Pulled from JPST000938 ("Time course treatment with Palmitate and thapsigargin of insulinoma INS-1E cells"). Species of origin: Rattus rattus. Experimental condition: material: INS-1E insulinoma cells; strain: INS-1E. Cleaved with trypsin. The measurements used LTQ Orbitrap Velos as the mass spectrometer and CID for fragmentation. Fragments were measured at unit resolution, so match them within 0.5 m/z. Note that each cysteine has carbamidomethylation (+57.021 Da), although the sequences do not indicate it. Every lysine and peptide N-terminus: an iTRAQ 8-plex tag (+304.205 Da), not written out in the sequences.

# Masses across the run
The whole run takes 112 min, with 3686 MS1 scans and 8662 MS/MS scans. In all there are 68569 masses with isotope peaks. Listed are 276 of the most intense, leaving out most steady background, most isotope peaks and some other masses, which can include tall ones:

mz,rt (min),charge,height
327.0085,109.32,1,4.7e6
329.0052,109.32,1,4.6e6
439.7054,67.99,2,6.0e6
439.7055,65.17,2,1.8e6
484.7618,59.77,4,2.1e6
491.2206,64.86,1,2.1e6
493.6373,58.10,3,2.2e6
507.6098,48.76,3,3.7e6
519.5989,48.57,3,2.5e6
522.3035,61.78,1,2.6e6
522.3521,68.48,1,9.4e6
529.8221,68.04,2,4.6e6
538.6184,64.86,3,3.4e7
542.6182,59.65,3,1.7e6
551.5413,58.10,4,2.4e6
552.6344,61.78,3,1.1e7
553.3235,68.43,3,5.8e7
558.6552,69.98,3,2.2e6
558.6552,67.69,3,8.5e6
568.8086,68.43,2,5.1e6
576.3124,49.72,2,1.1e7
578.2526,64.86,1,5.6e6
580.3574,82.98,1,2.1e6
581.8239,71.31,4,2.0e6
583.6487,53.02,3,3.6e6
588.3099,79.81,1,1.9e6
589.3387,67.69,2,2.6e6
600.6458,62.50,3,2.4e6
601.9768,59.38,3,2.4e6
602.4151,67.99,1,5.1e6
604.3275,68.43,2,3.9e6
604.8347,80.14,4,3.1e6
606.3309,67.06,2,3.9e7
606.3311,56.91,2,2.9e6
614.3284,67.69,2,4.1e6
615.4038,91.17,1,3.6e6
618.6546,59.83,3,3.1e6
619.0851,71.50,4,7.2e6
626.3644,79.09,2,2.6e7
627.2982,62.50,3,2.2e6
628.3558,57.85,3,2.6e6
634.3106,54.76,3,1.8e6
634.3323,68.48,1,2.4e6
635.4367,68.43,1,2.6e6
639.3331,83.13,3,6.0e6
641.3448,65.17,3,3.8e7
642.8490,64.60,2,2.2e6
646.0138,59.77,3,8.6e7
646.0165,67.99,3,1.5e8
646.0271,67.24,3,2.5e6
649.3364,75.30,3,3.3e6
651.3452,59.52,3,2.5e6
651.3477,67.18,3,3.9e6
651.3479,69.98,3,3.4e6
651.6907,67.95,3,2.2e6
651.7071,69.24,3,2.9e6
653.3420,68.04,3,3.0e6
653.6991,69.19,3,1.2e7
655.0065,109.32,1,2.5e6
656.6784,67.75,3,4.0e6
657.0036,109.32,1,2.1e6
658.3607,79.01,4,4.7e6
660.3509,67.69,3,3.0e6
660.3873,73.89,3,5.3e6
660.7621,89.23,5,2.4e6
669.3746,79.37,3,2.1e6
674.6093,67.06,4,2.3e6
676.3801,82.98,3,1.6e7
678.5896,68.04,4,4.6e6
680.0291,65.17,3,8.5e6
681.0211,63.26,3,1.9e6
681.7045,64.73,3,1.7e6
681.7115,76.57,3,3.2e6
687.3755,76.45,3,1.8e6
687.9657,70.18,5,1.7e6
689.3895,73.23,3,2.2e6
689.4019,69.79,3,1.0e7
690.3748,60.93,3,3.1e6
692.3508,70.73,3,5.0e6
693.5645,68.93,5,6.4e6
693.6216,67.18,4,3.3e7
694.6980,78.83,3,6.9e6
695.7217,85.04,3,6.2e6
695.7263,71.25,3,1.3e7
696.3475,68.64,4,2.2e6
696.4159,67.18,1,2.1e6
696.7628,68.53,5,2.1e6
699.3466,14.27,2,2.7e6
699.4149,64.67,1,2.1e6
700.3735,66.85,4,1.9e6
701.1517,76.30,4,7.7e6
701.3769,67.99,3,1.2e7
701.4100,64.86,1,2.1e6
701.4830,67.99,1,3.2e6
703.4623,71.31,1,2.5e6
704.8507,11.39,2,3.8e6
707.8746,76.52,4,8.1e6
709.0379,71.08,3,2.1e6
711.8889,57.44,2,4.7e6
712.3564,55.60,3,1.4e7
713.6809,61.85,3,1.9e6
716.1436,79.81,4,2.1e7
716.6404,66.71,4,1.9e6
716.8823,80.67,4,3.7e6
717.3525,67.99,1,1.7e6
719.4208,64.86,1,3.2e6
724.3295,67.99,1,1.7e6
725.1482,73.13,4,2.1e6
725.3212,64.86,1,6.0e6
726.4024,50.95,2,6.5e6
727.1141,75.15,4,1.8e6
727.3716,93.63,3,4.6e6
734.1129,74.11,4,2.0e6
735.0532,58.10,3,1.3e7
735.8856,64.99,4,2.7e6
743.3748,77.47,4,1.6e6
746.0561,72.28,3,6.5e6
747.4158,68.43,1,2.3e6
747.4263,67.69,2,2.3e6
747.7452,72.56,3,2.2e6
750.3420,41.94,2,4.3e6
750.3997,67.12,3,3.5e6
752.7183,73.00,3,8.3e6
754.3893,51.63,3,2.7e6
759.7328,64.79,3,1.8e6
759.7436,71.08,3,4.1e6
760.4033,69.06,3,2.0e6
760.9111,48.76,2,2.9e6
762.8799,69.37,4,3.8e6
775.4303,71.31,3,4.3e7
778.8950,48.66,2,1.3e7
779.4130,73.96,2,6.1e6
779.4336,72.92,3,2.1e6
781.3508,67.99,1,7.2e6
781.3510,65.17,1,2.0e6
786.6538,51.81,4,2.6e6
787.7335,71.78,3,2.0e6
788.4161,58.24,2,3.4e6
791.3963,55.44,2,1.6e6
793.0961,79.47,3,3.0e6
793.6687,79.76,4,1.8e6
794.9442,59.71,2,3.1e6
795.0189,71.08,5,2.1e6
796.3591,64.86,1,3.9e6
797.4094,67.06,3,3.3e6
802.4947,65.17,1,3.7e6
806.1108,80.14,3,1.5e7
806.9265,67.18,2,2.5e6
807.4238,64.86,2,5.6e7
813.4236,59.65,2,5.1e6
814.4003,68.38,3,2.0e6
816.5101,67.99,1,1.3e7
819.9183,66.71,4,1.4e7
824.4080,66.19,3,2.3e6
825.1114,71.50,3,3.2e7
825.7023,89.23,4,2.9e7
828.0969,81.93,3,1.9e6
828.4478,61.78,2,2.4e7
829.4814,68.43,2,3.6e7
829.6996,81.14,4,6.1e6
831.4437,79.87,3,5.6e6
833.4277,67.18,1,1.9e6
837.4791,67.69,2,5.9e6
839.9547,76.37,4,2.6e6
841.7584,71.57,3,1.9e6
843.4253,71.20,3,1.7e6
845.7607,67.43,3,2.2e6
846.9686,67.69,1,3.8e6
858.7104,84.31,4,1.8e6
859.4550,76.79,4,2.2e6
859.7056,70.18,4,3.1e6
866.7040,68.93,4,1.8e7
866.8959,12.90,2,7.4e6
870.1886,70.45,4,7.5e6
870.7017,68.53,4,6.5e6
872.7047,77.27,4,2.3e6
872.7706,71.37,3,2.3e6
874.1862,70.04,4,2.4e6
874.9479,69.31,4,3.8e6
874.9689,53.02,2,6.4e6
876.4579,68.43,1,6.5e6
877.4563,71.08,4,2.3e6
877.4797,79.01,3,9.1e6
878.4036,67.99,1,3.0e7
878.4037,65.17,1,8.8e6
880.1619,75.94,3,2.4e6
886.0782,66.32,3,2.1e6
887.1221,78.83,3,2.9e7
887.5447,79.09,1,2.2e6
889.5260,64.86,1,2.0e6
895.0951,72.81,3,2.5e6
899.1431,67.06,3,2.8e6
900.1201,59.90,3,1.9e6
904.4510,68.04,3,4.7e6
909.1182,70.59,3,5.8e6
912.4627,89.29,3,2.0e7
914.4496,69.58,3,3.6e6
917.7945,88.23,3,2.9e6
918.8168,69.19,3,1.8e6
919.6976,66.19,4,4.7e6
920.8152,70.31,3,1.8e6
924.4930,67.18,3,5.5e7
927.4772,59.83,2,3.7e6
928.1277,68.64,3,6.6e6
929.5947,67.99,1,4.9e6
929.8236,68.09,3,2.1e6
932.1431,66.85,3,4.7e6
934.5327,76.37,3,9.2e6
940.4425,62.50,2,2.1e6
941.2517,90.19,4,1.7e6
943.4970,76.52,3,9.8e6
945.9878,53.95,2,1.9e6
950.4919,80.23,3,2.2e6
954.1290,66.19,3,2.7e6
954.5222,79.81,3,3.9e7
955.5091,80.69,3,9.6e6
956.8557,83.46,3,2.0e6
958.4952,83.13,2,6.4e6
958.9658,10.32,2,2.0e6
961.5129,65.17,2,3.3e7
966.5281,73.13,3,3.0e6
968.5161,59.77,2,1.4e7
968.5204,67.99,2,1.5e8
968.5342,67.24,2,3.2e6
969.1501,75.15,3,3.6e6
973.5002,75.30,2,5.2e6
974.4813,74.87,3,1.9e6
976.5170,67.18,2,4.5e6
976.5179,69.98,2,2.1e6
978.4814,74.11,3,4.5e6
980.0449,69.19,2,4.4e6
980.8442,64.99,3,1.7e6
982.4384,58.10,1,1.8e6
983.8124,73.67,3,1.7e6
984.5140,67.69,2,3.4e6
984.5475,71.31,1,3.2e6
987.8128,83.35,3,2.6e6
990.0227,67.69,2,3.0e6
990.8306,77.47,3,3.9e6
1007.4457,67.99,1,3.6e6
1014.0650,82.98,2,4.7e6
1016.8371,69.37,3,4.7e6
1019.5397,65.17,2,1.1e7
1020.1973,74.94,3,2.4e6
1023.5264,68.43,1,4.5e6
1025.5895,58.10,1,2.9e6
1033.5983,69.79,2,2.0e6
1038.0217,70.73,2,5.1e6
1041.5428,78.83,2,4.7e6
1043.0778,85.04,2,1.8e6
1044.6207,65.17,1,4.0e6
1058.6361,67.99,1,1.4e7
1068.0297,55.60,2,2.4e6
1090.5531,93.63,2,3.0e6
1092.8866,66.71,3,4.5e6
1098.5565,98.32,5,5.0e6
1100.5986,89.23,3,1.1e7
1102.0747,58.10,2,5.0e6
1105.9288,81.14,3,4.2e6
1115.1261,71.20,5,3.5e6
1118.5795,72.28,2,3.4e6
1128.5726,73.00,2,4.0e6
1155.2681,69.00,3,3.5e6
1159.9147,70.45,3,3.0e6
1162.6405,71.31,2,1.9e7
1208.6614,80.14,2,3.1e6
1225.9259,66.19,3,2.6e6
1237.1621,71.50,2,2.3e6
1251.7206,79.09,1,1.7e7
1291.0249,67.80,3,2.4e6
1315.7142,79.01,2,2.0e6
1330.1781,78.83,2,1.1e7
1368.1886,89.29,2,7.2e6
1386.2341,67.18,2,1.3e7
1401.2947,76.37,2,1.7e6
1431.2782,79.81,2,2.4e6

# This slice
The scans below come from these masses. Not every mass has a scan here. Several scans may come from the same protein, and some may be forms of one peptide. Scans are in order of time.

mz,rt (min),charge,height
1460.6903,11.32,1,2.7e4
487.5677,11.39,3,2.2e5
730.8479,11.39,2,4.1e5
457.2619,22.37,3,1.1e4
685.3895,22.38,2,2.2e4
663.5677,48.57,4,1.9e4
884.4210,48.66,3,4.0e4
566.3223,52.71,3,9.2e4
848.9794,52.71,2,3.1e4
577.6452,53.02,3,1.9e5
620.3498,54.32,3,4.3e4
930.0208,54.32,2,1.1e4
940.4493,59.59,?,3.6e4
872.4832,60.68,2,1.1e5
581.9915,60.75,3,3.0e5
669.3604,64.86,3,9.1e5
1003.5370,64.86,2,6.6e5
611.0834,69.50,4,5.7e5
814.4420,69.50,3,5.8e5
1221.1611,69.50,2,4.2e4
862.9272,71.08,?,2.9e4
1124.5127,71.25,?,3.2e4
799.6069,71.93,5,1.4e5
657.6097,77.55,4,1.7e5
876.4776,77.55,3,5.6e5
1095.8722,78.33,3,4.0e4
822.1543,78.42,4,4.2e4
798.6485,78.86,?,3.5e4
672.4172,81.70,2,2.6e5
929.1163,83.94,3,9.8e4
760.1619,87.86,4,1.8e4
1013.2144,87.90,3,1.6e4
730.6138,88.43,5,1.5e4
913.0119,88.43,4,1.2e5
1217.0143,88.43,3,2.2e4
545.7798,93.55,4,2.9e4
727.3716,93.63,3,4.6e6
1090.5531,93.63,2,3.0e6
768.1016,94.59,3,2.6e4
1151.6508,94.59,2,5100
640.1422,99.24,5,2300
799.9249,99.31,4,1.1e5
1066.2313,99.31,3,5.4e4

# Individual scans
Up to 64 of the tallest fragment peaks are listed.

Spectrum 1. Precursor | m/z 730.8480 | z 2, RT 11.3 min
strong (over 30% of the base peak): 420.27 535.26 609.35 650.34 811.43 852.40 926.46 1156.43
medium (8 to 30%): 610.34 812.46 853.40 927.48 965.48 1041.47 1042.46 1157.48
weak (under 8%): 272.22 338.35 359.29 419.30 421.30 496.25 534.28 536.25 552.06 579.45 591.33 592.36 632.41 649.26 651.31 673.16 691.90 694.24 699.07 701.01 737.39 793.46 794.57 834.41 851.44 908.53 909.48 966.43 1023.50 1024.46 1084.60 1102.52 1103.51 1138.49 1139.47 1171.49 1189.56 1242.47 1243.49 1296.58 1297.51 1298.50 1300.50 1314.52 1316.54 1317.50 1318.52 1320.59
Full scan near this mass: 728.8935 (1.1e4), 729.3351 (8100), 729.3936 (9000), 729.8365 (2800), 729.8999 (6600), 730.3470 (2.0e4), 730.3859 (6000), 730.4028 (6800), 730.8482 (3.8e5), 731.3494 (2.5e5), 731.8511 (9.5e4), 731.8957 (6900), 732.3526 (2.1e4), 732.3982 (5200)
Rank 1: DDDSDLHSPR - 99%
Source protein: Sorbin and SH3 domain-containing protein 1 (Fragments) (Sorbs1, P84109, Rattus norvegicus)
Peak labels: 272.22 (y2+), 359.29 (y3+), 420.27 (b1+), 421.30 (b1+ 13C), 496.25 (y4+), 535.26 (b2+), 536.25 (b2+ 13C), 591.33 (y5-H2O+), 609.35 (y5+), 610.34 (y5+ 13C), 632.41 (b3-H2O+), 650.34 (b3+), 651.31 (b3+ 13C), 737.39 (b4+), 793.46 (y7-H2O+), 794.57 (y7-H2O+ 13C), 811.43 (y7+), 812.46 (y7+ 13C), 834.41 (b5-H2O+), 852.40 (b5+), 853.40 (b5+ 13C), 908.53 (y8-H2O+), 926.46 (y8+), 927.48 (y8+ 13C), 965.48 (b6+), 966.43 (b6+ 13C), 1023.50 (y9-H2O+), 1041.47 (y9+), 1042.46 (y9+ 13C), 1084.60 (b7-H2O+), 1102.52 (b7+), 1103.51 (b7+ 13C), 1171.49 (b8-H2O+), 1189.56 (b8+)

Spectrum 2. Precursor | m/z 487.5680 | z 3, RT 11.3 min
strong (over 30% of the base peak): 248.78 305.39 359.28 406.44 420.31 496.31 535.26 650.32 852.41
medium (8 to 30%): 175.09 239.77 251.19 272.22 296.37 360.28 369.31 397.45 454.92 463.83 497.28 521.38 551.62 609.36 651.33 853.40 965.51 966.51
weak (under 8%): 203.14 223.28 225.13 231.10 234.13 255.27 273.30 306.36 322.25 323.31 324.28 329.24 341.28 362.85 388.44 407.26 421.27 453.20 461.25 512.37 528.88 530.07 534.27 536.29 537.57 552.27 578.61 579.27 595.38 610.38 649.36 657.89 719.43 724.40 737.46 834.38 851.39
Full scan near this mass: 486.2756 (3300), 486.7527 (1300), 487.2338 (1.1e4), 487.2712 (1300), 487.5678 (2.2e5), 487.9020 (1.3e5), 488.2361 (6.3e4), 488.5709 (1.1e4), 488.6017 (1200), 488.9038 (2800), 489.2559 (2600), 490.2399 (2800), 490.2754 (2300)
The same neutral mass as scan 1, in a different charge state and at about the same time. The peaks in common include that scan's b3+, b4+, b5+, b6+, y2+, y3+, y4+ and y5+.
Rank 1: DDDSDLHSPR - 99%
Source protein: Sorbin and SH3 domain-containing protein 1 (Fragments) (Sorbs1, P84109, Rattus norvegicus)
Peak labels: 175.09 (y1+), 248.78 (y4++), 272.22 (y2+), 296.37 (y5-H2O++), 305.39 (y5++), 341.28 (y3-H2O+), 359.28 (y3+), 360.28 (y3+ 13C), 362.85 (y6++), 369.31 (b4++), 397.45 (y7-H2O++), 406.44 (y7++), 420.31 (b1+), 421.27 (b1+ 13C), 454.92 (y8-H2O++), 463.83 (y8++), 496.31 (y4+), 497.28 (y4+ 13C), 521.38 (y9++), 535.26 (b2+), 536.29 (b2+ 13C), 551.62 (b7++), 595.38 (b8++), 609.36 (y5+), 610.38 (y5+ 13C), 650.32 (b3+), 651.33 (b3+ 13C), 719.43 (b4-H2O+), 724.40 (y6+), 737.46 (b4+), 834.38 (b5-H2O+), 852.41 (b5+), 853.40 (b5+ 13C), 965.51 (b6+), 966.51 (b6+ 13C)

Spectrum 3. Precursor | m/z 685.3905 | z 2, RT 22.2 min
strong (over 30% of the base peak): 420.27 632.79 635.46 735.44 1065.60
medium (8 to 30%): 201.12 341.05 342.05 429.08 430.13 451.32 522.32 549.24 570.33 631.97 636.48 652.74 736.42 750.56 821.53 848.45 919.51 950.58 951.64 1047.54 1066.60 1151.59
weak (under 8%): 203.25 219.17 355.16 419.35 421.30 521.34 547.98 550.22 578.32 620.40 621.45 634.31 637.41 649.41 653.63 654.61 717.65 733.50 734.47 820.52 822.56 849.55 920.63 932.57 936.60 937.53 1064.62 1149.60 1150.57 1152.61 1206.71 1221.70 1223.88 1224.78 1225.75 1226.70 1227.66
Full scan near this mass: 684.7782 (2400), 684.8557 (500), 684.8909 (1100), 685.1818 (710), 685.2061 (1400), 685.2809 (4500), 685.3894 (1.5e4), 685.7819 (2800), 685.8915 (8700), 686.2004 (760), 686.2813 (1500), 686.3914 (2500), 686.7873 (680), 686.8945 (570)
Rank 1: DEADLAK - 99%
Source protein: ATP-dependent RNA helicase DHX29 (Dhx29, D3ZHW0, Rattus norvegicus)
Peak labels: 420.27 (b1+), 421.30 (b1+ 13C), 451.32 (y1+), 521.34 (a2+), 522.32 (y2+), 549.24 (b2+), 550.22 (b2+ 13C), 620.40 (b3+), 621.45 (b3+ 13C), 635.46 (y3+), 636.48 (y3+ 13C), 733.50 (y4-NH3+), 735.44 (b4+), 736.42 (b4+ 13C), 750.56 (y4+), 820.52 (a5+), 821.53 (y5+), 822.56 (y5+ 13C), 848.45 (b5+), 849.55 (b5+ 13C), 919.51 (b6+), 920.63 (b6+ 13C), 932.57 (y6-H2O+), 950.58 (y6+), 951.64 (y6+ 13C)

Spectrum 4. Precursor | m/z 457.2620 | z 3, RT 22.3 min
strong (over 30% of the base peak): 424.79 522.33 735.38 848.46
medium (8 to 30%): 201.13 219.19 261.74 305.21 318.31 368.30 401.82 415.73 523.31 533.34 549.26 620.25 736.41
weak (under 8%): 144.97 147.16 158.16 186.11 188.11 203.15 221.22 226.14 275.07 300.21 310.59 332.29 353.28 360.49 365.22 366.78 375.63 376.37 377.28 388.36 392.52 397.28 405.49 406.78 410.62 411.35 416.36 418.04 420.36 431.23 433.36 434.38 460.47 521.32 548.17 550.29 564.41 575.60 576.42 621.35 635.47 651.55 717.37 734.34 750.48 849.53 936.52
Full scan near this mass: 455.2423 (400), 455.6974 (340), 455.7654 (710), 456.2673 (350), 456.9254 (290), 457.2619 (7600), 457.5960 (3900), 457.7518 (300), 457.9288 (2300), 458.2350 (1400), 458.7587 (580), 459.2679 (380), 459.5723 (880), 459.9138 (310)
The same neutral mass as scan 3, in a different charge state and at about the same time. The peaks in common include scan 3's b1+, b2+, b3+, b4+, b5+, y2+, y3+ and y4+.
Rank 1: DEADLAK - 99%
Source protein: ATP-dependent RNA helicase DHX29 (Dhx29, D3ZHW0, Rattus norvegicus)
Peak labels: 261.74 (y2++), 318.31 (y3++), 368.30 (b4++), 411.35 (y5++), 415.73 (b5-H2O++), 420.36 (b1+), 424.79 (b5++), 521.32 (a2+), 522.33 (y2+), 523.31 (y2+ 13C), 549.26 (b2+), 550.29 (b2+ 13C), 620.25 (b3+), 621.35 (b3+ 13C), 635.47 (y3+), 717.37 (b4-H2O+), 735.38 (b4+), 736.41 (b4+ 13C), 750.48 (y4+), 848.46 (b5+), 849.53 (b5+ 13C)

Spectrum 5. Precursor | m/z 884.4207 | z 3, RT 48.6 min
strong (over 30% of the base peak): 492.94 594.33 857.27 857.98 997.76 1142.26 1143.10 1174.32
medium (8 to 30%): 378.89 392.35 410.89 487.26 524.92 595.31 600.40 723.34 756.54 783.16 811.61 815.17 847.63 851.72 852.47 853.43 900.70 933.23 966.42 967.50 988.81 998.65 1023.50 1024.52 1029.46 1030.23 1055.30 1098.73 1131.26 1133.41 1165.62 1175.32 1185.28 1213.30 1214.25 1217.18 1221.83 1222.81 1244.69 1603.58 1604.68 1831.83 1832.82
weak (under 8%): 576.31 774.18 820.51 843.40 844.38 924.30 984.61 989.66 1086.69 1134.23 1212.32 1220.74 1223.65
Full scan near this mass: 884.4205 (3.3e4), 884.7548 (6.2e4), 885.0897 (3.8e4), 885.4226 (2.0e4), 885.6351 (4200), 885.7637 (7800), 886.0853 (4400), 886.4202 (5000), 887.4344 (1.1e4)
Rank 1: SSDEENGPPSSPDLDRIAASM[+15.9949]R - 99%
Source protein: AKT1 substrate 1 (Proline-rich) (Predicted), isoform CRA_e (Akt1s1_predicted, A6JAT0, Rattus norvegicus)
Peak labels: 392.35 (b1+), 410.89 (y7++), 524.92 (y9++), 576.31 (b3-H2O+), 594.33 (b3+), 595.31 (b3+ 13C), 723.34 (b4+), 815.17 (y15++), 820.51 (y7+), 843.40 (y16++), 852.47 (b5+), 900.70 (y17++), 966.42 (b6+), 967.50 (b6+ 13C), 1023.50 (b7+), 1024.52 (b7+ 13C), 1029.46 (y19++), 1086.69 (b18++), 1165.62 (b20++), 1603.58 (b13+), 1604.68 (b13+ 13C), 1831.83 (b15+), 1832.82 (b15+ 13C)

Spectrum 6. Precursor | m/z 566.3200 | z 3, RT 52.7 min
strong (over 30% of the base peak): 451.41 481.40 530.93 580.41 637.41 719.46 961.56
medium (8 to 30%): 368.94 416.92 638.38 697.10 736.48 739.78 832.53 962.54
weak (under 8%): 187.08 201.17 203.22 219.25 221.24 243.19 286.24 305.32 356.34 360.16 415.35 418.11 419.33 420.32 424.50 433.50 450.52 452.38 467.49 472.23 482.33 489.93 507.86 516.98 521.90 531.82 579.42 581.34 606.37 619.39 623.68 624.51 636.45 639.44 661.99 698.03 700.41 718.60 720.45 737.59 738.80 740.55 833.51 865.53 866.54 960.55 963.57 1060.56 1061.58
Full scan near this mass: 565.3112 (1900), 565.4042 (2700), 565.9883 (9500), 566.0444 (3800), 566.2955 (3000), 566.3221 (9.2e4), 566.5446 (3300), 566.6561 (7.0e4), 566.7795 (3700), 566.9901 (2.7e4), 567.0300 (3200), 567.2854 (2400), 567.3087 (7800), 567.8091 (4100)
Rank 1: DGEIIEVGEK - 90%
Source protein: EMAP like 6 (Eml6, A0ABK0LRF1, Rattus norvegicus)
Peak labels: 368.94 (y4++), 416.92 (b5++), 451.41 (y1+), 452.38 (y1+ 13C), 481.40 (b6++), 489.93 (y6++), 530.93 (b7++), 580.41 (y2+), 581.34 (y2+ 13C), 606.37 (b3+), 619.39 (y3-H2O+), 637.41 (y3+), 638.38 (y3+ 13C), 719.46 (b4+), 720.45 (b4+ 13C), 736.48 (y4+), 737.59 (y4+ 13C), 832.53 (b5+), 833.51 (b5+ 13C), 865.53 (y5+), 866.54 (y5+ 13C), 961.56 (b6+), 962.54 (b6+ 13C), 1060.56 (b7+), 1061.58 (b7+ 13C)

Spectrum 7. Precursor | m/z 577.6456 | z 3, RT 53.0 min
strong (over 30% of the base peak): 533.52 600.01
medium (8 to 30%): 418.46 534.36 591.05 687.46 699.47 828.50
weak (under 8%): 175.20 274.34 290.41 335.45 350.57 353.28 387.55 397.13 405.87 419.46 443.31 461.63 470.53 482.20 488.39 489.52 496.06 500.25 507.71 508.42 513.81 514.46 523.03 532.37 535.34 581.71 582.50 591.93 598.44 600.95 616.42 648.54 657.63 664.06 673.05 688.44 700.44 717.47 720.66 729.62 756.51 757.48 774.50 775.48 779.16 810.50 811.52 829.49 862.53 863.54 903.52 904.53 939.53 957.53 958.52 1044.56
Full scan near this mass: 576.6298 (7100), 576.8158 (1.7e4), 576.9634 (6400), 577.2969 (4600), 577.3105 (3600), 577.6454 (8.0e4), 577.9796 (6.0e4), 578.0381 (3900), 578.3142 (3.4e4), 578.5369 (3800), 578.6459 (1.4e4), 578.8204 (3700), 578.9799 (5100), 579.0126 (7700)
Rank 1: unassigned

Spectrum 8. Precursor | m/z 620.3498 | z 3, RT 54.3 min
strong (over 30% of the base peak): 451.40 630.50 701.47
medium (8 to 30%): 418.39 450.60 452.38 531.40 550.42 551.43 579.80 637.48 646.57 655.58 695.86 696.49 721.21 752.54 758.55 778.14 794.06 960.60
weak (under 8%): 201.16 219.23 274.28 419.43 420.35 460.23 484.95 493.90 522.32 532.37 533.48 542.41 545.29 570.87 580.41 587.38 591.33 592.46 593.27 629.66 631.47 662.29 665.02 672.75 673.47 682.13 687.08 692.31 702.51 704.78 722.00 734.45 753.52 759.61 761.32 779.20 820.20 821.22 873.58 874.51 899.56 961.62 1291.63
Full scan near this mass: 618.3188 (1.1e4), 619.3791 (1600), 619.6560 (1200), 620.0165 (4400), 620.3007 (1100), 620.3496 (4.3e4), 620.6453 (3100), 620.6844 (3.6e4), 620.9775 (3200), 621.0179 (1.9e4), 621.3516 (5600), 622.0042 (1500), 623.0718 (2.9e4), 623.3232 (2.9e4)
Rank 1: ILVAGDSM[+15.9949]DSVK - 99%
Source protein: AP-2 complex subunit alpha (Ap2a1, A0A8I6A4J2, Rattus norvegicus)
Peak labels: 418.39 (b1+), 419.43 (b1+ 13C), 450.60 (y5++), 451.40 (y1+), 452.38 (y1+ 13C), 493.90 (y6++), 531.40 (b2+), 532.37 (b2+ 13C), 550.42 (y2+), 570.87 (y8-H2O++), 579.80 (y8++), 630.50 (b3+), 631.47 (b3+ 13C), 637.48 (y3+), 646.57 (b10-H2O++), 655.58 (b10++), 665.02 (y10++), 695.86 (b11-H2O++), 701.47 (b4+), 702.51 (b4+ 13C), 721.21 (y11++), 734.45 (y4-H2O+), 752.54 (y4+), 753.52 (y4+ 13C), 758.55 (b5+), 759.61 (b5+ 13C), 873.58 (b6+), 874.51 (b6+ 13C), 899.56 (y5+), 960.60 (b7+), 961.62 (b7+ 13C)

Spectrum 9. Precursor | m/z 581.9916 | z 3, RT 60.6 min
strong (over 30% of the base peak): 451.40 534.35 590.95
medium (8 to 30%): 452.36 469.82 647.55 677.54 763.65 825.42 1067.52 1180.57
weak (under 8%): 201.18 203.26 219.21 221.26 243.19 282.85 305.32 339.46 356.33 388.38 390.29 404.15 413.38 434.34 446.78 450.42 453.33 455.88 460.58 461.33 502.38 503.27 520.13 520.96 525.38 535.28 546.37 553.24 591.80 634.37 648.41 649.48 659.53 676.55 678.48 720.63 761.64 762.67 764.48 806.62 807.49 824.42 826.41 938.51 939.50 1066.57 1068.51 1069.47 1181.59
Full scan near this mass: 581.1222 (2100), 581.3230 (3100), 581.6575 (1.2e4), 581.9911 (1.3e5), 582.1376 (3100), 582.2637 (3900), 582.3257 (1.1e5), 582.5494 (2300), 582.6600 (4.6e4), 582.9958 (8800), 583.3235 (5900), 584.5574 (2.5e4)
Rank 1: EEDM[+15.9949]LELLK - 99%
Source protein: General transcription factor IIE subunit 1 (Gtf2e1, A6IR94, Rattus norvegicus)
Peak labels: 282.85 (y2++), 339.46 (y3++), 413.38 (b4++), 434.34 (b1+), 451.40 (y1+), 452.36 (y1+ 13C), 469.82 (b5++), 590.95 (b7++), 647.55 (b8++), 677.54 (y3+), 806.62 (y4+), 825.42 (b4+), 826.41 (b4+ 13C), 938.51 (b5+), 939.50 (b5+ 13C), 1067.52 (b6+), 1068.51 (b6+ 13C), 1180.57 (b7+)

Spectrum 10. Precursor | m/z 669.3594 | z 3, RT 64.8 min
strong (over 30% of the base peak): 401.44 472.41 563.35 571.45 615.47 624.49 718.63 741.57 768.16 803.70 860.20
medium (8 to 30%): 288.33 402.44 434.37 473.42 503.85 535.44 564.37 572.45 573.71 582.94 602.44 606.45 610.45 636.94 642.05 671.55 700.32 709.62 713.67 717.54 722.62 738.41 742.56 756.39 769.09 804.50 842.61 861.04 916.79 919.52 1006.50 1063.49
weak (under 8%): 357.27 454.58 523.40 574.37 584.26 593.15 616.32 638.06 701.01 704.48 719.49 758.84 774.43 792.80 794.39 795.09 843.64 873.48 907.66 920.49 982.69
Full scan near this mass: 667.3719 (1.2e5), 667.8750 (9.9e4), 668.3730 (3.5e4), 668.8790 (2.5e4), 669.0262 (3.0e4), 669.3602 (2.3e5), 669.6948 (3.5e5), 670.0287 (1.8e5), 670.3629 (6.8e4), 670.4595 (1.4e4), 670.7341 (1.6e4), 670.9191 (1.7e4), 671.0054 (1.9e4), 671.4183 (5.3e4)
Rank 1: EEPGSDSGTTAVVALIR - 99%
Source protein: Protein phosphatase 1G (Ppm1g, F1LNI5, Rattus norvegicus)
Peak labels: 288.33 (y2+), 401.44 (y3+), 402.44 (y3+ 13C), 434.37 (b1+), 472.41 (y4+), 473.42 (y4+ 13C), 523.40 (b8-H2O++), 535.44 (a2+ or y11-H2O++), 563.35 (b2+), 564.37 (b2+ 13C), 571.45 (y5+), 572.45 (y5+ 13C), 582.94 (b9++), 624.49 (b10-H2O++), 709.62 (b12-H2O++), 717.54 (b4+), 718.63 (b12++), 722.62 (y15++), 741.57 (y7+), 742.56 (y7+ 13C), 768.16 (b13++), 803.70 (b14++), 842.61 (y8+), 843.64 (y8+ 13C), 860.20 (b15++), 907.66 (b16-H2O++), 916.79 (b16++), 919.52 (b6+), 920.49 (b6+ 13C), 982.69 (y10-H2O+), 1006.50 (b7+), 1063.49 (b8+)

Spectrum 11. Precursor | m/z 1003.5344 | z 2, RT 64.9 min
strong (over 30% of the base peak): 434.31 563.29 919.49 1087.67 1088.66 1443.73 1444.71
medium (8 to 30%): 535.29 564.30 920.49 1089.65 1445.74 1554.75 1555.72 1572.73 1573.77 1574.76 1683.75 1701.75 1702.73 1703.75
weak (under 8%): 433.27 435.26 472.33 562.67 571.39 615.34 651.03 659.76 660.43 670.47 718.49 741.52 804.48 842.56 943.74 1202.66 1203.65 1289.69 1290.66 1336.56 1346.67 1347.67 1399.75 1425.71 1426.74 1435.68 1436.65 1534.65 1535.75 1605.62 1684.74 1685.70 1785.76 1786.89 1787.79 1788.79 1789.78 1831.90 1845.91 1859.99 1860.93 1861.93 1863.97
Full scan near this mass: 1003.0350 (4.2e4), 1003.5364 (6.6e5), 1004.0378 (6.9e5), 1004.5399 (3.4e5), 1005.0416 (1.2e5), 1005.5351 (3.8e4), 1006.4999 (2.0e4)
The same neutral mass as scan 10, at another charge and at about the same time. Shared peaks include scan 10's b1+, b2+, b6+, y4+, y5+, y7+ and y8+.
Rank 1: EEPGSDSGTTAVVALIR - 99%
Source protein: Protein phosphatase 1G (Ppm1g, F1LNI5, Rattus norvegicus)
Peak labels: 434.31 (b1+), 435.26 (b1+ 13C), 472.33 (y4+), 535.29 (a2+), 563.29 (b2+), 564.30 (b2+ 13C), 571.39 (y5+), 660.43 (b3+), 670.47 (y6+), 741.52 (y7+), 804.48 (b5+), 842.56 (y8+), 919.49 (b6+), 920.49 (b6+ 13C), 1087.67 (y11+), 1088.66 (y11+ 13C), 1202.66 (y12+), 1203.65 (y12+ 13C), 1289.69 (y13+), 1290.66 (y13+ 13C), 1336.56 (b11+), 1346.67 (y14+), 1347.67 (y14+ 13C), 1425.71 (y15-H2O+), 1435.68 (b12+), 1436.65 (b12+ 13C), 1443.73 (y15+), 1444.71 (y15+ 13C), 1534.65 (b13+), 1535.75 (b13+ 13C), 1554.75 (y16-H2O+), 1555.72 (y16-H2O+ 13C), 1572.73 (y16+), 1573.77 (y16+ 13C), 1831.90 (b16+)

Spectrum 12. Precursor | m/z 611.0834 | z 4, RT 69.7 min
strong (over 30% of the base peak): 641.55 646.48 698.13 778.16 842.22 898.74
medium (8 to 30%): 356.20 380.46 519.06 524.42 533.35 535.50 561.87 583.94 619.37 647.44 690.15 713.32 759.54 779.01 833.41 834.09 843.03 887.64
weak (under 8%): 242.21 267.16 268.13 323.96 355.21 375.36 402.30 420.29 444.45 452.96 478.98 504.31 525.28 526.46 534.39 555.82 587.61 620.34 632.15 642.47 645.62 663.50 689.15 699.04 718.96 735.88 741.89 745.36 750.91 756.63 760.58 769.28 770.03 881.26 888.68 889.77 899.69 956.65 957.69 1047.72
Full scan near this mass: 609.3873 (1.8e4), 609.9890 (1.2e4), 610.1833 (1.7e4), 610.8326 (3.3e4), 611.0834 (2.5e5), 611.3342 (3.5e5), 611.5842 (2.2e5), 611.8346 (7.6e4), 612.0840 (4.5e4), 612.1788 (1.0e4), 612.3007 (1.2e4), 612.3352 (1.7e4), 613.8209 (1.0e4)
Rank 1: DLILQCLDDKDESIR - 99%
Source protein: AP-3 complex subunit delta-1 (Ap3d1, F7F0K5, Rattus norvegicus)
Peak labels: 375.36 (y3+), 380.46 (b4++), 420.29 (b1+), 504.31 (y4+), 519.06 (y10+++), 524.42 (b6++), 533.35 (b2+), 534.39 (b2+ 13C), 561.87 (y11+++), 583.94 (y7++), 619.37 (y5+), 620.34 (y5+ 13C), 641.55 (y8++), 646.48 (b3+), 647.44 (b3+ 13C), 698.13 (y9++), 759.54 (b4+), 760.58 (b4+ 13C), 778.16 (y10++), 842.22 (y11++), 887.64 (b5+), 888.68 (b5+ 13C), 898.74 (y12++), 1047.72 (b6+)

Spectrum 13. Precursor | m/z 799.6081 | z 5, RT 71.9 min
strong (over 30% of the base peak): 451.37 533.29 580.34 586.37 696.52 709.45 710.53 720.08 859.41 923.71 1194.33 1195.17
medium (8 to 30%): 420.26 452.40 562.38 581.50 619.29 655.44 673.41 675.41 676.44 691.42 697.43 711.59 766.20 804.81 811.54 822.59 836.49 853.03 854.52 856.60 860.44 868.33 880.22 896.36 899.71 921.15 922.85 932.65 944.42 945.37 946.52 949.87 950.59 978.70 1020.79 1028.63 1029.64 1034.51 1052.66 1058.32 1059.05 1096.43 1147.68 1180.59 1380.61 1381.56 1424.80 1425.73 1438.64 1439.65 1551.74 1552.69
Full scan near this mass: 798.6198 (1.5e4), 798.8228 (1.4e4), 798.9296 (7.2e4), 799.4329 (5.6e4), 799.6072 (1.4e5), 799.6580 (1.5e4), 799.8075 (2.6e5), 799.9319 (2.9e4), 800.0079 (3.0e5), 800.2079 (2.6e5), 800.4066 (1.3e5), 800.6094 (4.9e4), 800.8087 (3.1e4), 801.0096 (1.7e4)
Rank 1: DIYYSSM[+15.9949]EEICGGEKPYLSPDILEEK - 99%
Source protein: Atlastin-3 (Atl3, Q0ZHH6, Rattus norvegicus)
Peak labels: 420.26 (b1+), 451.37 (y1+), 452.40 (y1+ 13C), 533.29 (b2+), 562.38 (y2-H2O+), 580.34 (y2+), 581.50 (y2+ 13C), 691.42 (y3-H2O+), 696.52 (b3+), 697.43 (b3+ 13C), 709.45 (y3+), 710.53 (y3+ 13C), 720.08 (b9++), 822.59 (y4+), 853.03 (y17+++), 859.41 (b4+), 860.44 (b4+ 13C), 1020.79 (y12++), 1147.68 (y7+), 1180.59 (b7+), 1194.33 (b15++), 1380.61 (b18++), 1438.64 (b9+), 1439.65 (b9+ 13C), 1551.74 (b10+), 1552.69 (b10+ 13C)

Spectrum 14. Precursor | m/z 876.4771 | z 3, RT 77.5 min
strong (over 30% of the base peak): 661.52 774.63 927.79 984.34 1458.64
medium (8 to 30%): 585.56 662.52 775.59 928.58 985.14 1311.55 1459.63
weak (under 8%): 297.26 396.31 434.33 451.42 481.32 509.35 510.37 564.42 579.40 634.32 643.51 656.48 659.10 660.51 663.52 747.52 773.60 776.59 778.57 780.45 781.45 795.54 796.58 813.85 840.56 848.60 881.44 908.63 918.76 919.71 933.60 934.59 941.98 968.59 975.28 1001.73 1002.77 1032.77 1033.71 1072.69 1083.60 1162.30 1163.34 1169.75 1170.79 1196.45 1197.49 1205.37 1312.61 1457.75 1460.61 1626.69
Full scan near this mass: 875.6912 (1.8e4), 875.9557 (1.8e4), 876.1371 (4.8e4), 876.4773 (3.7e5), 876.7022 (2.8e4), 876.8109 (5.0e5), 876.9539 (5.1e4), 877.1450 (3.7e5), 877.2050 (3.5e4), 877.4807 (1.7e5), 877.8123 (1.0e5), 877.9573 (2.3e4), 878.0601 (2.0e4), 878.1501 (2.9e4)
Rank 1: ECSVTSDLDFPAQVIPLK - 99%
Source protein: Histone-lysine N-methyltransferase EZH2 (Ezh2, A0A8I6AHI4, Rattus norvegicus)
Peak labels: 451.42 (y1+), 564.42 (y2+), 585.56 (y8++), 656.48 (b9++), 659.10 (y9++), 661.52 (y3+), 662.52 (y3+ 13C), 774.63 (y4+), 775.59 (y4+ 13C), 780.45 (b4+), 781.45 (b4+ 13C), 881.44 (b5+), 927.79 (b14++), 984.34 (b15++), 1001.73 (y6+), 1002.77 (y6+ 13C), 1032.77 (b16++), 1072.69 (y7+), 1083.60 (b7+), 1169.75 (y8+), 1170.79 (y8+ 13C), 1311.55 (b9+), 1312.61 (b9+ 13C), 1458.64 (b10+), 1459.63 (b10+ 13C)

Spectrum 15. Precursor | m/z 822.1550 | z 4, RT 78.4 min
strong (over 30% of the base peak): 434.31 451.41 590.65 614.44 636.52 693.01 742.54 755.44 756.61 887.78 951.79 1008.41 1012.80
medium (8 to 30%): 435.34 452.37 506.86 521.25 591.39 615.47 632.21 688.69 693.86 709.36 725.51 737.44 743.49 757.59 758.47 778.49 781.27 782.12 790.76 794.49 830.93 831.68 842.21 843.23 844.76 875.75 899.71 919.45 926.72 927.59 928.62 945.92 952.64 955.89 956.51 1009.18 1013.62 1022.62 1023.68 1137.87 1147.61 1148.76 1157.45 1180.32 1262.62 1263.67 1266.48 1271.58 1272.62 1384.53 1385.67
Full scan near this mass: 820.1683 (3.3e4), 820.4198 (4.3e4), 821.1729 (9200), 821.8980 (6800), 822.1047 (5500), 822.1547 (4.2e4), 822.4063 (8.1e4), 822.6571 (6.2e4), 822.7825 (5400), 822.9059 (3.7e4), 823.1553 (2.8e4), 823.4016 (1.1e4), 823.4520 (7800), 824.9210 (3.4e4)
Rank 1: ESSM[+15.9949]PCCVLQLGDIIDGYNAQYK - 99%
Source protein: Manganese-dependent ADP-ribose/CDP-alcohol diphosphatase (Adprm, Q5M886, Rattus norvegicus)
Peak labels: 434.31 (b1+), 435.34 (b1+ 13C), 451.41 (y1+), 452.37 (y1+ 13C), 521.25 (b2+), 614.44 (y2+), 615.47 (y2+ 13C), 636.52 (b8++), 693.01 (b9++), 725.51 (y3-NH3+), 737.44 (b4-H2O+), 742.54 (y3+), 743.49 (y3+ 13C), 755.44 (b4+), 756.61 (b4+ 13C), 830.93 (y12++), 842.21 (b12++), 887.78 (y13++), 899.71 (b13++), 927.59 (y5+), 928.62 (y5+ 13C), 951.79 (y14++), 1008.41 (y15++), 1012.80 (b15++), 1137.87 (y17++), 1147.61 (y7+), 1148.76 (y7+ 13C), 1180.32 (b18++), 1262.62 (y8+), 1263.67 (b20-H2O++), 1266.48 (y19++), 1271.58 (b8+)

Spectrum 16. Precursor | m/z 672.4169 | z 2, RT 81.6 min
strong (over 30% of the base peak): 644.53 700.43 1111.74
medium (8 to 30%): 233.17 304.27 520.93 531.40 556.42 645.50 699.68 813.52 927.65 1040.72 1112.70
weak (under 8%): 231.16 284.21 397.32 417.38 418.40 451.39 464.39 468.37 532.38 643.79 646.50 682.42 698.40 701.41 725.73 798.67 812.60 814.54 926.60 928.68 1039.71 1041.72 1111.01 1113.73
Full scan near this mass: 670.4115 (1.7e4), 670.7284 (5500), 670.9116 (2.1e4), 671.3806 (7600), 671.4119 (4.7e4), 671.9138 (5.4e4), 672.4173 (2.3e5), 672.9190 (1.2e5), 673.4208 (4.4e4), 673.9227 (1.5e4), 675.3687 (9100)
Rank 1: unassigned

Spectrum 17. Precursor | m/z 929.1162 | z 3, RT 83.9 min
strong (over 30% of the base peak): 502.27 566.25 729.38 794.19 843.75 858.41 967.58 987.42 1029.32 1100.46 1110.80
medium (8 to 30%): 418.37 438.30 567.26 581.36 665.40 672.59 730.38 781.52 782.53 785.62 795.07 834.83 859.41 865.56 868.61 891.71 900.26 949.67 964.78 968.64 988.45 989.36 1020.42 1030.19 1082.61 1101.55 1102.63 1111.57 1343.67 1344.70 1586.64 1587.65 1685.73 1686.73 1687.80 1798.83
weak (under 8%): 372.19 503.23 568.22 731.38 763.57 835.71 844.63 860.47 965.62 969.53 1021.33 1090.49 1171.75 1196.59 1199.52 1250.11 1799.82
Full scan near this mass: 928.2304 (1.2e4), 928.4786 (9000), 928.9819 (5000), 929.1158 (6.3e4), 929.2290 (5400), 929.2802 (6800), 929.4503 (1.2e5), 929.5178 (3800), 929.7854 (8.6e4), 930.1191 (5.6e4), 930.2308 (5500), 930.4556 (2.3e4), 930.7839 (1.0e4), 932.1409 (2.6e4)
Rank 1: LYSLSVDNFNEVLEEYPM[+15.9949]M[+15.9949]R - 99%
Source protein: Potassium/sodium hyperpolarization-activated cyclic nucleotide-gated channel 2 (Hcn2, Q9JKA9, Rattus norvegicus) (or a close relative)
Peak labels: 418.37 (b1+), 566.25 (y4+), 567.26 (y4+ 13C), 581.36 (b2+), 672.59 (b9++), 729.38 (y5+ or b10++), 763.57 (b4-H2O+), 781.52 (b4+), 782.53 (b4+ 13C), 794.19 (b11++), 843.75 (b12++), 858.41 (y6+), 859.41 (y6+ 13C), 868.61 (b5+), 900.26 (b13++), 949.67 (b6-H2O+), 964.78 (b14++), 967.58 (b6+), 968.64 (b6+ 13C), 987.42 (y7+), 988.45 (y7+ 13C), 1029.32 (b15++), 1082.61 (b7+), 1100.46 (y8+), 1101.55 (y8+ 13C), 1110.80 (b16++), 1196.59 (b8+), 1199.52 (y9+), 1343.67 (b9+), 1344.70 (b9+ 13C), 1685.73 (y13-H2O+ or b12+), 1798.83 (b13+), 1799.82 (b13+ 13C)

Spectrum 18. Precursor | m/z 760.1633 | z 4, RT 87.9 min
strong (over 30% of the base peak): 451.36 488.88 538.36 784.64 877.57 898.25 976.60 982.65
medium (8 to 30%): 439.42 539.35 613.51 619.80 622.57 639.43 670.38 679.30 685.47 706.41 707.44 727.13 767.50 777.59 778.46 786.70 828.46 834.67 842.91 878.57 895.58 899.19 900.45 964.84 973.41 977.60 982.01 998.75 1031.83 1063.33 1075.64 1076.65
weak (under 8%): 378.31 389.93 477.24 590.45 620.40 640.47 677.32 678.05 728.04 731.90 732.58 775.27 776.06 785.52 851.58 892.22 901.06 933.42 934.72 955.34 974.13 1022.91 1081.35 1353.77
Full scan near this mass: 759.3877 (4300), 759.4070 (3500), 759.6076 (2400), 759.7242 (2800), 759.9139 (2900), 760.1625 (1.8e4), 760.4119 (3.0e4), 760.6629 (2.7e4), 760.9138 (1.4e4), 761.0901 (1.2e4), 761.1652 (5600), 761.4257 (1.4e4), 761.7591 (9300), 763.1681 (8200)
Rank 1: DSTVAVVVYDITNLNSFQQTSK - 99%
Source protein: RAB6B, member RAS oncogene family (Rab6b, A0ABK0LP34, Rattus norvegicus)
Peak labels: 439.42 (b6++ or y5-H2O++), 451.36 (y1+), 488.88 (b7++), 538.36 (y2+), 539.35 (y2+ 13C), 622.57 (y8++), 639.43 (y3+), 640.47 (y3+ 13C), 707.44 (b4+), 767.50 (y4+), 777.59 (y11-H2O++), 778.46 (b5+), 784.64 (b12++), 786.70 (y11++), 842.91 (y12++), 877.57 (b6+), 878.57 (b6+ 13C), 895.58 (y5+), 898.25 (b14++), 900.45 (y13++), 955.34 (b15++), 976.60 (b7+), 977.60 (b7+ 13C), 982.01 (y14++), 998.75 (b16++), 1031.83 (y15++), 1063.33 (b17-H2O++), 1075.64 (b8+), 1076.65 (b8+ 13C), 1081.35 (y16++), 1353.77 (b10+)

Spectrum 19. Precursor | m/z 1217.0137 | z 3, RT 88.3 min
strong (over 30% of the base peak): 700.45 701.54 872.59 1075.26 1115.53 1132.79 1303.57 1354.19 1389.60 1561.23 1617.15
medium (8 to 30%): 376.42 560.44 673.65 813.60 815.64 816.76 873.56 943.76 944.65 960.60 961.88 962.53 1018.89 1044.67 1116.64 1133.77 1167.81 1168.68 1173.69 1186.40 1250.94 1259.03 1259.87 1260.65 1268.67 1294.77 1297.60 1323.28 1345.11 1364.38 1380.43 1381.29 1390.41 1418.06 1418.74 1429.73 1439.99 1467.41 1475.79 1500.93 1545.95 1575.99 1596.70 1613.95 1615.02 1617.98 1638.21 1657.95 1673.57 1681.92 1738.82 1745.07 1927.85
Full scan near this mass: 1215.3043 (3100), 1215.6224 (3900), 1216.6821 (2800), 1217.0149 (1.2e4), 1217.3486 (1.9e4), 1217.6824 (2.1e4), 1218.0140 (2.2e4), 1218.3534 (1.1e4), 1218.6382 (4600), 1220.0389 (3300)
Rank 1: AAIISAEGDSKAAELIANSLATAGDGLIELR - 99%
Source protein: Prohibitin 1 (Phb1, P67779, Rattus norvegicus)
Peak labels: 376.42 (b1+), 560.44 (b3+), 673.65 (b4+), 700.45 (y6+), 701.54 (y6+ 13C), 813.60 (b6-H2O+), 815.64 (y7+), 816.76 (y7+ 13C), 872.59 (y8+), 873.56 (y8+ 13C), 943.76 (y9+), 960.60 (b7+), 1018.89 (b15++), 1044.67 (y10+), 1075.26 (b16++), 1115.53 (y11+), 1116.64 (y11+ 13C), 1132.79 (b9+), 1133.77 (b9+ 13C), 1167.81 (b18++), 1259.03 (b20-H2O++ or y22++), 1303.57 (b21++), 1354.19 (b22++), 1380.43 (b23-H2O++), 1389.60 (b23++), 1418.06 (b24++), 1429.73 (y14+), 1475.79 (b25++), 1500.93 (y15+), 1613.95 (y16+), 1615.02 (y16+ 13C), 1617.15 (b28++), 1681.92 (b29++)

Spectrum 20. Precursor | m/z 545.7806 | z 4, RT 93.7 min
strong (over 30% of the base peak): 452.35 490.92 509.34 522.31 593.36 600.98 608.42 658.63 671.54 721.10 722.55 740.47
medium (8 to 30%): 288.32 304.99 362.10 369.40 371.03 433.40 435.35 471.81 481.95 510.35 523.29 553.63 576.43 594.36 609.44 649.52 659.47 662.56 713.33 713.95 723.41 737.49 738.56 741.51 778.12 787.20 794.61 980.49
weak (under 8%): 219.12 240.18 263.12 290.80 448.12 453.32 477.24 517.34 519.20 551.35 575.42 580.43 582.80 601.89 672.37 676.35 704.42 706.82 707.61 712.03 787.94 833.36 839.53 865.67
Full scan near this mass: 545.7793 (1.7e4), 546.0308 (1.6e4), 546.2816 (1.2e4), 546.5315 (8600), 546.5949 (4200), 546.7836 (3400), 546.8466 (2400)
Rank 1: FGVEQDVDM[+15.9949]VFASFIR - 99%
Source protein: Pyruvate kinase PKM (Pkm, P11980, Rattus norvegicus)
Peak labels: 288.32 (y2+), 369.40 (b4++), 371.03 (y6++), 433.40 (b5++), 435.35 (y3+), 452.35 (b1+), 453.32 (b1+ 13C), 490.92 (b6++), 509.34 (b2+), 510.35 (b2+ 13C), 522.31 (y4+), 523.29 (y4+ 13C), 551.35 (y9++), 575.42 (y5-H2O+), 576.43 (y5-NH3+), 580.43 (a3+), 593.36 (y5+), 594.36 (y5+ 13C), 600.98 (y10++), 608.42 (b3+), 609.44 (b3+ 13C), 649.52 (y11-H2O++), 658.63 (y11++), 662.56 (b9-H2O++), 671.54 (b9++), 712.03 (b10-H2O++), 721.10 (b10++), 722.55 (y12++), 737.49 (b4+), 738.56 (b4+ 13C), 740.47 (y6+), 741.51 (y6+ 13C), 778.12 (y13-H2O++), 787.20 (y13++), 794.61 (b11++), 839.53 (y7+), 865.67 (b5+), 980.49 (b6+)

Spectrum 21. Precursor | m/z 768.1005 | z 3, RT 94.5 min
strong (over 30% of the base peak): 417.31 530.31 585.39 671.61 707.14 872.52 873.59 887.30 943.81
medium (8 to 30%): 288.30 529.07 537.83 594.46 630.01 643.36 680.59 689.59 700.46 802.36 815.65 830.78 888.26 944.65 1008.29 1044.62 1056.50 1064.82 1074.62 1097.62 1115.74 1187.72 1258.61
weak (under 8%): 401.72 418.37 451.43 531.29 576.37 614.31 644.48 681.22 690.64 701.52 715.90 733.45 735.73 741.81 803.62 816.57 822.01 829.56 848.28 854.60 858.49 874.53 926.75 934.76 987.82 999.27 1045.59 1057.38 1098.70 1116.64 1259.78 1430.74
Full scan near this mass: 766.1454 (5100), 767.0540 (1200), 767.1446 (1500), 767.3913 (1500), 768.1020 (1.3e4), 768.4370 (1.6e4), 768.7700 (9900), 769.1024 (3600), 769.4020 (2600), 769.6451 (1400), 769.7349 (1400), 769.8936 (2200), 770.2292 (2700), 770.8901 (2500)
Compared with scan 19, the neutral mass is about 1346.74 Da lighter. Shared peaks include that scan's y6+, y7+, y8+, y10+ and y11+. Shifted by that mass, divided by the ion's charge: scan 19's b21++ to 630.01 (b10++ here), b22++ to 680.59 (b11++ here), b29++ to 1008.29 (b18++ here).
Rank 1: AAELIANSLATAGDGLIELR - 99%
Source protein: Prohibitin 1 (Phb1, P67779, Rattus norvegicus)
Peak labels: 288.30 (y2+), 417.31 (y3+), 418.37 (y3+ 13C), 530.31 (y4+), 531.29 (y4+ 13C), 537.83 (b8++), 576.37 (b3+), 594.46 (b9++), 630.01 (b10++), 643.36 (y5+), 644.48 (y5+ 13C), 671.61 (b11-H2O++), 680.59 (b11++), 689.59 (b4+), 690.64 (b4+ 13C), 700.46 (y6+), 701.52 (y6+ 13C), 707.14 (b12-H2O++), 802.36 (b5+ or b14++), 815.65 (y7+), 816.57 (y7+ 13C), 830.78 (b15++), 854.60 (y8-H2O+), 872.52 (y8+), 887.30 (b16++), 934.76 (b17-H2O++), 943.81 (b17++ or y9+), 987.82 (b7+), 999.27 (b18-H2O++), 1008.29 (b18++), 1044.62 (y10+), 1045.59 (y10+ 13C), 1064.82 (b19++), 1074.62 (b8+), 1097.62 (y11-H2O+), 1098.70 (y11-H2O+ 13C), 1115.74 (y11+), 1116.64 (y11+ 13C), 1187.72 (b9+), 1258.61 (b10+), 1259.78 (b10+ 13C), 1430.74 (b12+)

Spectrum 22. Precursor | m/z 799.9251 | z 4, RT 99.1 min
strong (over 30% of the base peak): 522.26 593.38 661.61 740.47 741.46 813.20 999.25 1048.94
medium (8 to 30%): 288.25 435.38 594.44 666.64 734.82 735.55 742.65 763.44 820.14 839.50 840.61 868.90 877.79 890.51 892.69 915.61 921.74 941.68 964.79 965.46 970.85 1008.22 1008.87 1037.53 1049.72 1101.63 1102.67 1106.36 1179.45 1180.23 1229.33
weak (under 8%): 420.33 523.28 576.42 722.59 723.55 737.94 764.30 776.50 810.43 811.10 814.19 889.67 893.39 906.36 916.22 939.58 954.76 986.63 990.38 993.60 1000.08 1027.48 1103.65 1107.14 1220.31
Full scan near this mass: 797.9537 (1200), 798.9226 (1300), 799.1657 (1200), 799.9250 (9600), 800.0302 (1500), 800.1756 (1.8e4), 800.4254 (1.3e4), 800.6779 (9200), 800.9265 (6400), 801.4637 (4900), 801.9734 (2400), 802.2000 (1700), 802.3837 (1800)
Against scan 20, the neutral mass is about 1016.58 Da heavier. Recurring here: that scan's y2+, y3+, y4+, y5+, y6+ and y7+. Moved by the same mass, divided by the ion's charge: scan 20's b4++ to 877.79 (b10++ here), b5++ to 941.68 (b11++ here), b6++ to 999.25 (b12++ here), b10++ to 1229.33 (b16++ here).
Rank 1: DIQDLKFGVEQDVDM[+15.9949]VFASFIR - 99%
Source protein: Pyruvate kinase PKM (Pkm, P11980, Rattus norvegicus)
Peak labels: 288.25 (y2+), 420.33 (b1+), 435.38 (y3+), 522.26 (y4+), 523.28 (y4+ 13C), 576.42 (y5-NH3+), 593.38 (y5+), 594.44 (y5+ 13C), 661.61 (b6++), 740.47 (y6+), 741.46 (y6+ 13C), 763.44 (b8++), 776.50 (b4+), 813.20 (b9++), 839.50 (y7+), 840.61 (y7+ 13C), 877.79 (b10++), 889.67 (b5+), 941.68 (b11++), 986.63 (y8+), 999.25 (b12++), 1048.94 (b13++), 1101.63 (y9+), 1102.67 (y9+ 13C), 1106.36 (b14++), 1220.31 (b16-H2O++), 1229.33 (b16++)

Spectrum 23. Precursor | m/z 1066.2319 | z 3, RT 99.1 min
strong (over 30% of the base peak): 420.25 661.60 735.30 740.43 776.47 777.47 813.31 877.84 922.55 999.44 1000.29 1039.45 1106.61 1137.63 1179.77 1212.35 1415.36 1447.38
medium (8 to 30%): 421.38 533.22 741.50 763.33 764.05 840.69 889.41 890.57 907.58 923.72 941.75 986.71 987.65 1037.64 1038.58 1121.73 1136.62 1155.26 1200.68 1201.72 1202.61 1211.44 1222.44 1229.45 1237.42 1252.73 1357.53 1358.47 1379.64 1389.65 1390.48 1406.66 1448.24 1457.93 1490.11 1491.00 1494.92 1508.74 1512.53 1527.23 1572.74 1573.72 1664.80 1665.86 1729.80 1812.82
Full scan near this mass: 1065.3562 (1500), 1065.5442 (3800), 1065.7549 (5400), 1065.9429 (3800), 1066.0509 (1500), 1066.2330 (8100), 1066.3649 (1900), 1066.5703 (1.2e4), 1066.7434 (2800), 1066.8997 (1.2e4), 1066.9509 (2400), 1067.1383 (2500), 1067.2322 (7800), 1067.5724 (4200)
Same neutral mass as scan 22, in a different charge state and at about the same time. Shared peaks include that scan's b5+, b6++, b9++, b10++, b11++, b12++, b16++ and y6+.
Rank 1: DIQDLKFGVEQDVDM[+15.9949]VFASFIR - 99%
Source protein: Pyruvate kinase PKM (Pkm, P11980, Rattus norvegicus)
Peak labels: 420.25 (b1+), 421.38 (b1+ 13C), 533.22 (b2+), 661.60 (b6++), 735.30 (b7++), 740.43 (y6+), 741.50 (y6+ 13C), 776.47 (b4+), 777.47 (b4+ 13C), 813.31 (b9++), 877.84 (b10++), 889.41 (b5+), 890.57 (b5+ 13C), 941.75 (b11++), 999.44 (b12++), 1179.77 (b15++), 1200.68 (y10+), 1201.72 (y10+ 13C), 1211.44 (y18++), 1229.45 (b16++), 1389.65 (y21++), 1572.74 (y13+), 1573.72 (y13+ 13C)

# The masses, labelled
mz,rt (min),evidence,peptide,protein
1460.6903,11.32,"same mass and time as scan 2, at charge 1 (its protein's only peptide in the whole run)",DDDSDLHSPR,Sorbs1 (rests on one peptide)
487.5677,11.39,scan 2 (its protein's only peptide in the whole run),DDDSDLHSPR,Sorbs1 (rests on one peptide)
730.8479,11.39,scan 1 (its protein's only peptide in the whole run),DDDSDLHSPR,Sorbs1 (rests on one peptide)
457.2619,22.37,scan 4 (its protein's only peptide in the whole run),DEADLAK,Dhx29 (rests on one peptide)
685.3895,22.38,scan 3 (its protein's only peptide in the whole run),DEADLAK,Dhx29 (rests on one peptide)
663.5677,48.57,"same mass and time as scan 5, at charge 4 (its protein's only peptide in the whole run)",SSDEENGPPSSPDLDRIAASM[+15.9949]R,"AKT1 substrate 1 (Proline-rich) (Predicted), isoform CRA_e (A6JAT0) (rests on one peptide)"
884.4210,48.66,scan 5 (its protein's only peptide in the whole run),SSDEENGPPSSPDLDRIAASM[+15.9949]R,"AKT1 substrate 1 (Proline-rich) (Predicted), isoform CRA_e (A6JAT0) (rests on one peptide)"
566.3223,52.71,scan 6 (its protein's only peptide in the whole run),DGEIIEVGEK,Eml6 (rests on one peptide)
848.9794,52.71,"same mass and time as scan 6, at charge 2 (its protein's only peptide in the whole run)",DGEIIEVGEK,Eml6 (rests on one peptide)
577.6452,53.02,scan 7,not assigned,-
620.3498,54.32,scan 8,ILVAGDSM[+15.9949]DSVK,Ap2a1
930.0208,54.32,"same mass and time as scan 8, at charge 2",ILVAGDSM[+15.9949]DSVK,Ap2a1
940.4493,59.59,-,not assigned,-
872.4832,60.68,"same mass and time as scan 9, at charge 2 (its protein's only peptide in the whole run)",EEDM[+15.9949]LELLK,Gtf2e1 (rests on one peptide)
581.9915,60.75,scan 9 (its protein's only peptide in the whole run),EEDM[+15.9949]LELLK,Gtf2e1 (rests on one peptide)
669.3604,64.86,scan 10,EEPGSDSGTTAVVALIR,Ppm1g
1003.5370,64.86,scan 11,EEPGSDSGTTAVVALIR,Ppm1g
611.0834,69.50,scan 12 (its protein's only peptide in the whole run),DLILQCLDDKDESIR,Ap3d1 (rests on one peptide)
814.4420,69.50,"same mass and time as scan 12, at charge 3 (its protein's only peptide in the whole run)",DLILQCLDDKDESIR,Ap3d1 (rests on one peptide)
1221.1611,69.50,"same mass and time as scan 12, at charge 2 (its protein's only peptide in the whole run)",DLILQCLDDKDESIR,Ap3d1 (rests on one peptide)
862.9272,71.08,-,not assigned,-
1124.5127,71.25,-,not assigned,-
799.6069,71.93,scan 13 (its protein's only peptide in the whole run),DIYYSSM[+15.9949]EEICGGEKPYLSPDILEEK,Atl3 (rests on one peptide)
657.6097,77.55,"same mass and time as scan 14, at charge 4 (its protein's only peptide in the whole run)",ECSVTSDLDFPAQVIPLK,Ezh2 (rests on one peptide)
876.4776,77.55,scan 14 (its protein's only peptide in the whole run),ECSVTSDLDFPAQVIPLK,Ezh2 (rests on one peptide)
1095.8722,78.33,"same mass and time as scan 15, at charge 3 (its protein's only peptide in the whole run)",ESSM[+15.9949]PCCVLQLGDIIDGYNAQYK,Adprm (rests on one peptide)
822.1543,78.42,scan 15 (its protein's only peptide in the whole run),ESSM[+15.9949]PCCVLQLGDIIDGYNAQYK,Adprm (rests on one peptide)
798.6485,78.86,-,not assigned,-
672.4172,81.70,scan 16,not assigned,-
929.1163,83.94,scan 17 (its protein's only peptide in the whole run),LYSLSVDNFNEVLEEYPM[+15.9949]M[+15.9949]R,Hcn2 (or a close relative) (rests on one peptide)
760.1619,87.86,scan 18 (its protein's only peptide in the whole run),DSTVAVVVYDITNLNSFQQTSK,Rab6b (rests on one peptide)
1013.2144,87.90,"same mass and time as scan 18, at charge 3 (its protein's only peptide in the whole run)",DSTVAVVVYDITNLNSFQQTSK,Rab6b (rests on one peptide)
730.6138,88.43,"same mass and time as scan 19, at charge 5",AAIISAEGDSKAAELIANSLATAGDGLIELR,Phb1
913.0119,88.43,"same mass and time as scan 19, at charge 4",AAIISAEGDSKAAELIANSLATAGDGLIELR,Phb1
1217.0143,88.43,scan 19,AAIISAEGDSKAAELIANSLATAGDGLIELR,Phb1
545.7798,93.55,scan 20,FGVEQDVDM[+15.9949]VFASFIR,Pkm
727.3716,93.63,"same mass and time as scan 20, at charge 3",FGVEQDVDM[+15.9949]VFASFIR,Pkm
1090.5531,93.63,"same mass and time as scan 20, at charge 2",FGVEQDVDM[+15.9949]VFASFIR,Pkm
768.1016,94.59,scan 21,AAELIANSLATAGDGLIELR,Phb1
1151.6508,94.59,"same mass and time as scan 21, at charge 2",AAELIANSLATAGDGLIELR,Phb1
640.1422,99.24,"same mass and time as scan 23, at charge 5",DIQDLKFGVEQDVDM[+15.9949]VFASFIR,Pkm
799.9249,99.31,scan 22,DIQDLKFGVEQDVDM[+15.9949]VFASFIR,Pkm
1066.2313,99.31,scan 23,DIQDLKFGVEQDVDM[+15.9949]VFASFIR,Pkm

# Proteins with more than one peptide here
- Scans 19 and 21: 2 peptides of Prohibitin 1 (Phb1, P67779, Rattus norvegicus). These scans cover residues 209-239 of its 272 residues.
- Scans 20, 22 and 23: 2 peptides of Pyruvate kinase PKM (Pkm, P11980, Rattus norvegicus). These scans cover residues 225-246 of its 531 residues.